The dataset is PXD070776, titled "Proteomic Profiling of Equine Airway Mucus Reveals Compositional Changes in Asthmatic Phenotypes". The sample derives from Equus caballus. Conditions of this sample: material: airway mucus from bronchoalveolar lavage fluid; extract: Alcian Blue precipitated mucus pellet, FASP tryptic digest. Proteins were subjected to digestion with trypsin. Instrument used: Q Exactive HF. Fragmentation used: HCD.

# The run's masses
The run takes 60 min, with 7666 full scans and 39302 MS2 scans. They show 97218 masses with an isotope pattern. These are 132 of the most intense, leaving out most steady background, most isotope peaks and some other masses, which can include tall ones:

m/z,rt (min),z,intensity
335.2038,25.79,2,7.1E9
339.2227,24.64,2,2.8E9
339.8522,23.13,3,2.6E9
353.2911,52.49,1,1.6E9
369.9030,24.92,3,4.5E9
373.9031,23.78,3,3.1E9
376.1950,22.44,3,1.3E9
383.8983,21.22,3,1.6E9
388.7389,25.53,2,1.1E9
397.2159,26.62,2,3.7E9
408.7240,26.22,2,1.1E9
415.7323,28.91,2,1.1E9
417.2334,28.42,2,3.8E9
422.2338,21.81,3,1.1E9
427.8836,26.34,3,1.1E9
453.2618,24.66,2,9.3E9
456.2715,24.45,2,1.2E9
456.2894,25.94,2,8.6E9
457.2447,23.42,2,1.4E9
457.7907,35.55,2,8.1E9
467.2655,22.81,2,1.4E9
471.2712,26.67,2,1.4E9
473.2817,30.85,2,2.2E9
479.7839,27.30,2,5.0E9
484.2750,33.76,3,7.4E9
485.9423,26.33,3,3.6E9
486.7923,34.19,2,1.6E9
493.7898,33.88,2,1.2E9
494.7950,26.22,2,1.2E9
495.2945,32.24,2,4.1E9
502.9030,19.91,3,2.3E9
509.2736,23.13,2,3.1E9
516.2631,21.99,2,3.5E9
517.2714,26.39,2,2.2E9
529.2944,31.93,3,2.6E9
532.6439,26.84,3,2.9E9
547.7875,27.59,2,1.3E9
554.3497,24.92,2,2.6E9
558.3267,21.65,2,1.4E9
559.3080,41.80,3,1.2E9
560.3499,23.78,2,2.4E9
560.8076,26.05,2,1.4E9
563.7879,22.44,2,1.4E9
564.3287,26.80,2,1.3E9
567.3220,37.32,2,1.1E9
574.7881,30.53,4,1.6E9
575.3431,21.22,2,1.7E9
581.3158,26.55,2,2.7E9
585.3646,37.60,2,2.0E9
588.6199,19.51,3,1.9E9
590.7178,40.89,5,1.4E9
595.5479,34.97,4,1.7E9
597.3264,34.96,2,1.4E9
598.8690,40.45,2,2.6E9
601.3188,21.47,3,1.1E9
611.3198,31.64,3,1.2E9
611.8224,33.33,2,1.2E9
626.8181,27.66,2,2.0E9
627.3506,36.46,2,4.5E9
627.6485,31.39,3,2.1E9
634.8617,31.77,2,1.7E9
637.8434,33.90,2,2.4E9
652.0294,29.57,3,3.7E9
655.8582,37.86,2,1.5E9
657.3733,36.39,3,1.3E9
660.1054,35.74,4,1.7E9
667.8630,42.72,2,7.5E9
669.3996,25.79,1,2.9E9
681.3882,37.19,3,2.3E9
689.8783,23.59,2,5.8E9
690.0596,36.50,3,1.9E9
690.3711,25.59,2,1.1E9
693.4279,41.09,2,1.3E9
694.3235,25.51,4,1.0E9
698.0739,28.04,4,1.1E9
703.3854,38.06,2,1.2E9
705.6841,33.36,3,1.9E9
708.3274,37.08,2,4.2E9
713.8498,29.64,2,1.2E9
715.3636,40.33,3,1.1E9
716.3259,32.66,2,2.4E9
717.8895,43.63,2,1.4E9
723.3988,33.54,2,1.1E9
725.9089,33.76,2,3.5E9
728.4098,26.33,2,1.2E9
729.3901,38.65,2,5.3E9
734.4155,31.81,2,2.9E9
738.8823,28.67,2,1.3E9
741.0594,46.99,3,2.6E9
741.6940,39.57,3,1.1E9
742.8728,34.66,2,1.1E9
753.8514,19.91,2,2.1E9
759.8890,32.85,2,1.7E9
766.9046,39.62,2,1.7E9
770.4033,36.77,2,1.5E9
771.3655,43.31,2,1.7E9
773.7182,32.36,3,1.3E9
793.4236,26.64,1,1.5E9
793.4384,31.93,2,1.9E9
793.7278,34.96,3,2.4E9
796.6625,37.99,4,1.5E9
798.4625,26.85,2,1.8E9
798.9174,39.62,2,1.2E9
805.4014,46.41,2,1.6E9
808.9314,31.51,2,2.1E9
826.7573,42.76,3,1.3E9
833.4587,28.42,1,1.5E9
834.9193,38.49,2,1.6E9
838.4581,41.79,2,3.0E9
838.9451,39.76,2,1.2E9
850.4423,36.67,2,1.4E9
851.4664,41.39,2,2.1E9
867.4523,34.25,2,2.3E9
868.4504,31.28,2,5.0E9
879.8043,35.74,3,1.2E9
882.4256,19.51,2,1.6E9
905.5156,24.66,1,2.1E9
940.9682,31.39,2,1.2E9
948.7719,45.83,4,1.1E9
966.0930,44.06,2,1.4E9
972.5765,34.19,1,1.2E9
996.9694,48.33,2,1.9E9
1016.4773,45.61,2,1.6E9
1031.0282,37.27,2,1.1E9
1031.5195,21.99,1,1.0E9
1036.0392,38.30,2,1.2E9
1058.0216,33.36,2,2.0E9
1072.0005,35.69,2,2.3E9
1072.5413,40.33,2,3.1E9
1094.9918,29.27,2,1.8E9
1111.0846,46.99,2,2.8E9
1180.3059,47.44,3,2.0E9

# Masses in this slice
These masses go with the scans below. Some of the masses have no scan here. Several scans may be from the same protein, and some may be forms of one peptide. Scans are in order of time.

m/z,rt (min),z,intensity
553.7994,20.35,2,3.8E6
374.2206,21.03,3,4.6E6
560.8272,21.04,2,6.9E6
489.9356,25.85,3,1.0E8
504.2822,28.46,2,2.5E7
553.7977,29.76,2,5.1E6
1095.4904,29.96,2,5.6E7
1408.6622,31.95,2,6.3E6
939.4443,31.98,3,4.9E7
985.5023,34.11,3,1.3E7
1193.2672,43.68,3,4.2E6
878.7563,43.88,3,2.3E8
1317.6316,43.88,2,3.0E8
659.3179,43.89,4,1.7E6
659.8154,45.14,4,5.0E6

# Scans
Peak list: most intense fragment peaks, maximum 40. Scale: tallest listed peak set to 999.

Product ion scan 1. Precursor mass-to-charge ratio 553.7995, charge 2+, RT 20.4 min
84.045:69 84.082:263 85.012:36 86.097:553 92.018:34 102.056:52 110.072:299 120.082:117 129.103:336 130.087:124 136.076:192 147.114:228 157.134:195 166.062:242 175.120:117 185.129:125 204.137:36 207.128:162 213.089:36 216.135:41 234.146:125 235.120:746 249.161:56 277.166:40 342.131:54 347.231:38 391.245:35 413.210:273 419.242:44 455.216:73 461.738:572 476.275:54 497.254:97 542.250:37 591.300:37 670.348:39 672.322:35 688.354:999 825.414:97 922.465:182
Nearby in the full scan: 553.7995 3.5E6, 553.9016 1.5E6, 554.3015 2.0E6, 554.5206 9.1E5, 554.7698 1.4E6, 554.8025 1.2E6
Hits:
1) LAPHPDELSK	0.99
Protein: Immunoglobulin gamma 1 heavy chain constant region (IGHC1, Q95M34)
Ion assignments: {"147.114": "y1 +K", "234.146": "y2 +S", "347.231": "y3 +L", "476.275": "y4 +E", "591.300": "y5 +D", "688.354": "y6 +P", "825.414": "y7 +H", "413.210": "y7 2+", "922.465": "y8 +P", "461.738": "y8 2+", "497.254": "y9 2+ +A", "185.129": "b2 +LA", "419.242": "b4 +PH", "129.103": "y1-H2O", "130.087": "y1-NH3", "216.135": "y2-H2O", "670.348": "y6-H2O", "157.134": "a2", "391.245": "a4", "213.089": "int. PD", "235.120": "int. PH", "342.131": "int. PDE", "455.216": "int. PDEL", "542.250": "int. PDELS", "84.045": "imm(E-H2O)", "84.082": "imm(K-NH3)", "86.097": "imm(L/I)", "102.056": "imm(E)", "110.072": "imm(H)"}

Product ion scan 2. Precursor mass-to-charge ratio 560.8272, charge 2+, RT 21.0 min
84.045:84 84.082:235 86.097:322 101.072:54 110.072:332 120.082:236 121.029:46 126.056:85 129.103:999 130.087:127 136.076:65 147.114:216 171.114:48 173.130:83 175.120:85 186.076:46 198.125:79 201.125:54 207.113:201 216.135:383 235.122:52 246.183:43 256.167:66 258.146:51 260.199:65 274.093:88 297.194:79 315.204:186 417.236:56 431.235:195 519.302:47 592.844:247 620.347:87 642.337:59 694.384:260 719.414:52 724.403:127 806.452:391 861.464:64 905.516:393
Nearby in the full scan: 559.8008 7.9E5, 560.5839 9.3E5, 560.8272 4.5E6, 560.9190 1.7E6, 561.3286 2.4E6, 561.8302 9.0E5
Hits:
1) SKVSVTC[Carbamidomethyl]LVK	0.99
Protein: Immunoglobulin gamma 1 heavy chain constant region (IGHC1, Q95M34)
Ion assignments: {"147.114": "y1 +K", "246.183": "y2 +V", "519.302": "y4 +C[Carbamidomethyl]L", "620.347": "y5 +T", "719.414": "y6 +V", "806.452": "y7 +S", "905.516": "y8 +V", "216.135": "b2 +SK", "315.204": "b3 +V", "129.103": "y1-H2O", "130.087": "y1-NH3", "198.125": "b2-H2O", "297.194": "b3-H2O", "84.082": "imm(K-NH3)", "86.097": "imm(L/I)"}

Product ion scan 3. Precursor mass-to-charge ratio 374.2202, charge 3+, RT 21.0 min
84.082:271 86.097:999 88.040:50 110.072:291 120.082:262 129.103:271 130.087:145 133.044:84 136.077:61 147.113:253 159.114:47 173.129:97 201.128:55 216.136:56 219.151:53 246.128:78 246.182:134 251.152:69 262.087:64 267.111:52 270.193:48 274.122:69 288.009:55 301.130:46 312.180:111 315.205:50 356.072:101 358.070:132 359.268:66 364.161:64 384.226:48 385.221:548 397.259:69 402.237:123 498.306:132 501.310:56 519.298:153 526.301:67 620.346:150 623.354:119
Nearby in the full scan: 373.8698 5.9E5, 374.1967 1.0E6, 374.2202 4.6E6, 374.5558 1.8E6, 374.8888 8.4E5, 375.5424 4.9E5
Same neutral mass as scan 2, in a different charge state and at about the same time. Recurring here: scan 2's b2, b3, y1, y2, y4 and y5.
Hits:
1) SKVSVTC[Carbamidomethyl]LVK	0.99
Protein: Immunoglobulin gamma 1 heavy chain constant region (IGHC1, Q95M34)
Ion assignments: {"147.113": "y1 +K", "246.182": "y2 +V", "359.268": "y3 +L", "519.298": "y4 +C[Carbamidomethyl]", "620.346": "y5 +T", "216.136": "b2 +SK", "315.205": "b3 +V", "402.237": "b4 +S", "501.310": "b5 +V", "129.103": "y1-H2O", "130.087": "y1-NH3", "384.226": "b4-H2O", "246.128": "int. C[Carbamidomethyl]L-CO", "262.087": "int. TC[Carbamidomethyl]", "274.122": "int. C[Carbamidomethyl]L", "84.082": "imm(K-NH3)", "86.097": "imm(L/I)", "133.044": "imm(C(cam))"}

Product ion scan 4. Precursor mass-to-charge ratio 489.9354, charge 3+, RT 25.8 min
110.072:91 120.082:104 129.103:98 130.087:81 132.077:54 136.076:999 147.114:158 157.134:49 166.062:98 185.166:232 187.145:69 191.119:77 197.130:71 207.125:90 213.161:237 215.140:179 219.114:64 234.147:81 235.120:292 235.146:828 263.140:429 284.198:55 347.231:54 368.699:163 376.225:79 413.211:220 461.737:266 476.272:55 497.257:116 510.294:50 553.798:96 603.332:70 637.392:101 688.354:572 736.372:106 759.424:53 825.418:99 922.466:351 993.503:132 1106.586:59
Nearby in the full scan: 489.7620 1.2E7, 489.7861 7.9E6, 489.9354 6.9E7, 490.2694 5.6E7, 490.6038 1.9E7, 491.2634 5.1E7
Compared with scan 1, the neutral mass is about 361.20 Da heavier. Shared peaks include scan 1's y3, y4, y6, y7, y7 2+, y8, y8 2+ and y9 2+.
Hits:
1) VYVLAPHPDELSK	0.99
Protein: Immunoglobulin gamma 1 heavy chain constant region (IGHC1, Q95M34)
Ion assignments: {"147.114": "y1 +K", "234.147": "y2 +S", "347.231": "y3 +L", "476.272": "y4 +E", "688.354": "y6 +PD", "825.418": "y7 +H", "413.211": "y7 2+", "922.466": "y8 +P", "461.737": "y8 2+", "993.503": "y9 +A", "497.257": "y9 2+", "1106.586": "y10 +L", "553.798": "y10 2+", "603.332": "y11 2+ +V", "263.140": "b2 +VY", "129.103": "y1-H2O", "130.087": "y1-NH3", "235.146": "a2", "185.166": "int. VL-CO", "207.125": "int. PH-CO", "213.161": "int. VL", "235.120": "int. PH", "284.198": "int. VLA", "376.225": "int. YVL", "110.072": "imm(H)", "136.076": "imm(Y)"}

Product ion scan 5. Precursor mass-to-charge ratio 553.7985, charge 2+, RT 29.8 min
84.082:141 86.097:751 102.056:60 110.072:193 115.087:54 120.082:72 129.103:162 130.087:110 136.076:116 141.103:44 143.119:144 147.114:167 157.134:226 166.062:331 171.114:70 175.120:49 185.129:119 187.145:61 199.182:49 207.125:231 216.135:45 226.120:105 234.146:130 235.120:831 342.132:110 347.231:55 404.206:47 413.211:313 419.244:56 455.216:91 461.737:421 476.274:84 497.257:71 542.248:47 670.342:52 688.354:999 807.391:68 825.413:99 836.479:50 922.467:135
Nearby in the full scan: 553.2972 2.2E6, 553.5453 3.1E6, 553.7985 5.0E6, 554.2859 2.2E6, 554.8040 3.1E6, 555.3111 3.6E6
Same precursor as scan 1, but 9 min later. Shared peaks include scan 1's y3, y4, y6, y7, y7 2+, y8, y8 2+ and y9 2+.
Hits:
1) LAPHPDELSK	0.99
Protein: Immunoglobulin gamma 1 heavy chain constant region (IGHC1, Q95M34)
Ion assignments: {"147.114": "y1 +K", "234.146": "y2 +S", "347.231": "y3 +L", "476.274": "y4 +E", "688.354": "y6 +PD", "825.413": "y7 +H", "413.211": "y7 2+", "922.467": "y8 +P", "461.737": "y8 2+", "497.257": "y9 2+ +A", "185.129": "b2 +LA", "419.244": "b4 +PH", "129.103": "y1-H2O", "130.087": "y1-NH3", "216.135": "y2-H2O", "670.342": "y6-H2O", "404.206": "y7-H2O 2+", "157.134": "a2", "207.125": "int. PH-CO", "235.120": "int. PH", "342.132": "int. PDE", "455.216": "int. PDEL", "542.248": "int. PDELS", "84.082": "imm(K-NH3)", "86.097": "imm(L/I)", "102.056": "imm(E)", "110.072": "imm(H)"}

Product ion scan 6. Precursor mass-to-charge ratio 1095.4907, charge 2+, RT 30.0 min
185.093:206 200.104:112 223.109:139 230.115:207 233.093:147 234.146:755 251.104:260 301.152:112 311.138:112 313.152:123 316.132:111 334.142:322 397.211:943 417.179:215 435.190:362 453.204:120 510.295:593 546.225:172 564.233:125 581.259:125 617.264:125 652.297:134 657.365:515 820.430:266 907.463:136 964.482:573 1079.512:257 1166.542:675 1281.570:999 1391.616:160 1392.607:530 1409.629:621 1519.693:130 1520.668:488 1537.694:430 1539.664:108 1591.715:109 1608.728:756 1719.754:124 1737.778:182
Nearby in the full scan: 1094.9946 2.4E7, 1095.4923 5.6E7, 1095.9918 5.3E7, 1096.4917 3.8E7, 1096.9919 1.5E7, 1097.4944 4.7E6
Hits:
1) YSTTQAQQDSDGSYFLYSK at M+1	0.90
Protein: Immunoglobulin gamma 1 heavy chain constant region (IGHC1, Q95M34)
Ion assignments: {"234.146": "y2 +SK", "397.211": "y3 +Y", "510.295": "y4 +L", "657.365": "y5 +F", "820.430": "y6 +Y", "907.463": "y7 +S", "964.482": "y8 +G", "1079.512": "y9 +D", "1166.542": "y10 +S", "1281.570": "y11 +D", "1409.629": "y12 +Q", "1537.694": "y13 +Q", "1608.728": "y14 +A", "251.104": "b2 +YS", "453.204": "b4 +TT", "581.259": "b5 +Q", "652.297": "b6 +A", "1391.616": "y12-H2O", "1392.607": "y12-NH3", "1520.668": "y13-NH3", "1591.715": "y14-NH3", "1719.754": "y15-NH3", "233.093": "b2-H2O", "334.142": "b3-H2O", "435.190": "b4-H2O", "564.233": "b5-NH3", "223.109": "a2", "200.104": "int. QA", "230.115": "int. TQ", "301.152": "int. TQA"}

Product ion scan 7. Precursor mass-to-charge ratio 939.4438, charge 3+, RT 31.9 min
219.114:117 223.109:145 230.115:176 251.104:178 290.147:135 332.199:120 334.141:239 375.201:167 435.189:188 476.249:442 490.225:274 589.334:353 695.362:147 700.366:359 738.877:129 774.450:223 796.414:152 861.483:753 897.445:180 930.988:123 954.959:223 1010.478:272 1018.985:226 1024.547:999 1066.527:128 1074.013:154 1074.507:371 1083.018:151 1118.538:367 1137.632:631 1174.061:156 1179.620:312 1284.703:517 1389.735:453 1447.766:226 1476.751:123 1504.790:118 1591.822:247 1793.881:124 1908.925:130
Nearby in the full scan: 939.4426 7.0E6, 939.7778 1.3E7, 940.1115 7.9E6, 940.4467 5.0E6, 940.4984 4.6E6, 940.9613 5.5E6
Hits:
1) YSTTQAQQDSDGSYFLYSK[Carbamidomethyl]LSVDR	0.90
Protein: Immunoglobulin gamma 1 heavy chain constant region (IGHC1, Q95M34)
Ion assignments: {"290.147": "y2 +DR", "476.249": "y4 +SV", "589.334": "y5 +L", "774.450": "y6 +K[Carbamidomethyl]", "861.483": "y7 +S", "1024.547": "y8 +Y", "1137.632": "y9 +L", "1284.703": "y10 +F", "1447.766": "y11 +Y", "1591.822": "y13 +GS", "796.414": "y13 2+", "1793.881": "y15 +SD", "897.445": "y15 2+", "954.959": "y16 2+ +D", "1018.985": "y17 2+ +Q", "1083.018": "y18 2+ +Q", "1118.538": "y19 2+ +A", "251.104": "b2 +YS", "230.115": "y4-NH3 2+", "1010.478": "y17-NH3 2+", "1074.013": "y18-H2O 2+", "1074.507": "y18-NH3 2+", "1174.061": "y20-NH3 2+", "334.141": "b3-H2O", "435.189": "b4-H2O", "223.109": "a2"}

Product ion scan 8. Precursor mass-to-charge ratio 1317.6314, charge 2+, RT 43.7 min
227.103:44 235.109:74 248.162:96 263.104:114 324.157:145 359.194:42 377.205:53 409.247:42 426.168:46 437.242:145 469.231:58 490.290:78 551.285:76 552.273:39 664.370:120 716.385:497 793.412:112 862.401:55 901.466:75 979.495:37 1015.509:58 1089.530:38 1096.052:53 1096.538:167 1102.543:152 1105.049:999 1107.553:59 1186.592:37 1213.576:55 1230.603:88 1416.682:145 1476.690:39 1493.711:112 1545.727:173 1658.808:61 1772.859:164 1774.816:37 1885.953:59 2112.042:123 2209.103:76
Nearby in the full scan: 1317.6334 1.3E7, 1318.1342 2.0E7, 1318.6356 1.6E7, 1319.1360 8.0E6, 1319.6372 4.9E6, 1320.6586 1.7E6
Hits:
1) DFYPPEINIEWQSNGQPELETK	0.99
Protein: Immunoglobulin gamma 1 heavy chain constant region (IGHC1, Q95M34)
Ion assignments: {"248.162": "y2 +TK", "377.205": "y3 +E", "490.290": "y4 +L", "716.385": "y6 +PE", "901.466": "y8 +GQ", "1015.509": "y9 +N", "1102.543": "y10 +S", "1230.603": "y11 +Q", "1416.682": "y12 +W", "1545.727": "y13 +E", "1658.808": "y14 +I", "1772.859": "y15 +N", "1885.953": "y16 +I", "2112.042": "y18 +PE", "2209.103": "y19 +P", "1105.049": "y19 2+", "263.104": "b2 +DF", "426.168": "b3 +Y", "862.401": "b7", "1089.530": "b9 +NI", "359.194": "y3-H2O", "1213.576": "y11-NH3", "1096.052": "y19-H2O 2+", "1096.538": "y19-NH3 2+", "235.109": "a2", "227.103": "int. PE", "324.157": "int. PPE", "437.242": "int. PPEI", "469.231": "int. PELE", "551.285": "int. PPEIN", "664.370": "int. PPEINI"}

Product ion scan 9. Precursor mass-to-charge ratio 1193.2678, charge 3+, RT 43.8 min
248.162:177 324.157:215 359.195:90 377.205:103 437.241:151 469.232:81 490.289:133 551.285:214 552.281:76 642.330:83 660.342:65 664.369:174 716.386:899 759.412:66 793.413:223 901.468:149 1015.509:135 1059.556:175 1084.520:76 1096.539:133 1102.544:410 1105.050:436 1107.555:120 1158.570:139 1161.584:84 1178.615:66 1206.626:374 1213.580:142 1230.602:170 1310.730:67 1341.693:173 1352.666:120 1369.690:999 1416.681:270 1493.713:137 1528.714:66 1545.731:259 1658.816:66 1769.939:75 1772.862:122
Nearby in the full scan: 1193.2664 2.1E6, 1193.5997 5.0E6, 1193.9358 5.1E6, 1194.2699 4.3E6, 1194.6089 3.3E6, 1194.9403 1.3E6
Compared with scan 8, the neutral mass is about 943.53 Da heavier. The peaks in common include that scan's y9, y10, y11, y12, y13, y14, y15 and y19 2+. Shifted by that mass: scan 8's b2 to 1206.626 (b10 here), b3 to 1369.690 (b11 here).
Hits:
1) VSVTC[Carbamidomethyl]LVK[Carbamidomethyl]DFYPPEINIEWQSNGQPELETK	0.75
Protein: Immunoglobulin gamma 1 heavy chain constant region (IGHC1, Q95M34), if the peptide is right
Ion assignments: {"248.162": "y2 +TK", "377.205": "y3 +E", "490.289": "y4 +L", "716.386": "y6 +PE", "901.468": "y8 +GQ", "1015.509": "y9 +N", "1102.544": "y10 +S", "1230.602": "y11 +Q", "1416.681": "y12 +W", "1545.731": "y13 +E", "1658.816": "y14 +I", "1772.862": "y15 +N", "1105.050": "y19 2+", "660.342": "b6", "759.412": "b7 +V", "1059.556": "b9 +K[Carbamidomethyl]D", "1206.626": "b10 +F", "1369.690": "b11 +Y", "359.195": "y3-H2O", "1213.580": "y11-NH3", "1528.714": "y13-NH3", "1096.539": "y19-NH3 2+", "642.330": "b6-H2O", "1352.666": "b11-NH3", "1341.693": "a11", "324.157": "int. PPE", "437.241": "int. PPEI", "469.232": "int. PELE", "551.285": "int. PPEIN", "664.369": "int. PPEINI"}

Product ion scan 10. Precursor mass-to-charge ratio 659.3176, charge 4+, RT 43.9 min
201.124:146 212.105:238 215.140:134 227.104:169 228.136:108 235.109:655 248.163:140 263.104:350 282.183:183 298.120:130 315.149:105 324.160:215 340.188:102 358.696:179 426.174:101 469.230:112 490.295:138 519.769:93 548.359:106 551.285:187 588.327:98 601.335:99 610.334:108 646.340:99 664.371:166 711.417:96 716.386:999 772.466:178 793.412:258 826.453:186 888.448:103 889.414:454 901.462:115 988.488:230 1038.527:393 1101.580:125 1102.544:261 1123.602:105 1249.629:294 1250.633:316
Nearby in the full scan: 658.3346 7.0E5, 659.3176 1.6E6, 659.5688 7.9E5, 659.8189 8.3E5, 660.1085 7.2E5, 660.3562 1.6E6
The same neutral mass as scan 8, in a different charge state and at about the same time. Shared peaks include that scan's b2, b3, y2, y4, y6, y8 and y10.
Hits:
1) DFYPPEINIEWQSNGQPELETK	0.90
Protein: Immunoglobulin gamma 1 heavy chain constant region (IGHC1, Q95M34)
Ion assignments: {"248.163": "y2 +TK", "490.295": "y4 +LE", "716.386": "y6 +PE", "358.696": "y6 2+", "901.462": "y8 +GQ", "1102.544": "y10 +SN", "263.104": "b2 +DF", "426.174": "b3 +Y", "235.109": "a2", "324.160": "int. PPE", "340.188": "int. PEI", "469.230": "int. PELE", "551.285": "int. PPEIN", "664.371": "int. PPEINI"}

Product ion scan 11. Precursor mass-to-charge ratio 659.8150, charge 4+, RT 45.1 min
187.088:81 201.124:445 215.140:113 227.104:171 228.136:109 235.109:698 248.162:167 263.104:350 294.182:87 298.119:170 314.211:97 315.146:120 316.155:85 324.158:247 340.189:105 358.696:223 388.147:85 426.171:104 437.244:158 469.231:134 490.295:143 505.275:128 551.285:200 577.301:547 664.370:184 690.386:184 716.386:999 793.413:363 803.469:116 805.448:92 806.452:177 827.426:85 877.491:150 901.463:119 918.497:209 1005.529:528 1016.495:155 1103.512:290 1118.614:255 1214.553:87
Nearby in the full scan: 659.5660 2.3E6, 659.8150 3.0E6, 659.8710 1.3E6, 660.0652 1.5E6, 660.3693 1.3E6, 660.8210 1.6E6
Hits:
1) DFYPPEINIEWQSN[Deamidated]GQPELETK at M+1	0.90
Protein: Immunoglobulin gamma 1 heavy chain constant region (IGHC1, Q95M34)
Ion assignments: {"248.162": "y2 +TK", "490.295": "y4 +LE", "716.386": "y6 +PE", "358.696": "y6 2+", "901.463": "y8 +GQ", "1016.495": "y9 +N[Deamidated]", "263.104": "b2 +DF", "426.171": "b3 +Y", "827.426": "y7-NH3", "1214.553": "y11-NH3", "235.109": "a2", "324.158": "int. PPE", "340.189": "int. PEI", "388.147": "int. QSN[Deamidated]G", "437.244": "int. PPEI", "469.231": "int. PELE", "551.285": "int. PPEIN", "664.370": "int. PPEINI"}

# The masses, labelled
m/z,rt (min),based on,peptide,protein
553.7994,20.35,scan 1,LAPHPDELSK,IGHC1
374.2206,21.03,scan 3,SKVSVTC[Carbamidomethyl]LVK,IGHC1
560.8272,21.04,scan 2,SKVSVTC[Carbamidomethyl]LVK,IGHC1
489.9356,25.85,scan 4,VYVLAPHPDELSK,IGHC1
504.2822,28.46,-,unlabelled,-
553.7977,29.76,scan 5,LAPHPDELSK,IGHC1
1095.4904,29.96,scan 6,YSTTQAQQDSDGSYFLYSK at M+1,IGHC1
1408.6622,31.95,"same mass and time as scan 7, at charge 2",YSTTQAQQDSDGSYFLYSK[Carbamidomethyl]LSVDR,IGHC1
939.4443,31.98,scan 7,YSTTQAQQDSDGSYFLYSK[Carbamidomethyl]LSVDR,IGHC1
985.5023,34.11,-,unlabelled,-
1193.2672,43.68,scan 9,VSVTC[Carbamidomethyl]LVK[Carbamidomethyl]DFYPPEINIEWQSNGQPELETK (uncertain),"IGHC1, if the peptide is right"
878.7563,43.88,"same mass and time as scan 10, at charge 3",DFYPPEINIEWQSNGQPELETK,IGHC1
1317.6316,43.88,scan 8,DFYPPEINIEWQSNGQPELETK,IGHC1
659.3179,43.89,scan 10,DFYPPEINIEWQSNGQPELETK,IGHC1
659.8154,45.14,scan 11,DFYPPEINIEWQSN[Deamidated]GQPELETK at M+1,IGHC1

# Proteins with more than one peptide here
- Scans 1, 2, 3, 4, 5, 6, 7, 8, 10 and 11: 6 peptides of Immunoglobulin gamma 1 heavy chain constant region (IGHC1, Q95M34). These scans cover residues 236-304 of its 337 residues. Scan 9 may belong here too.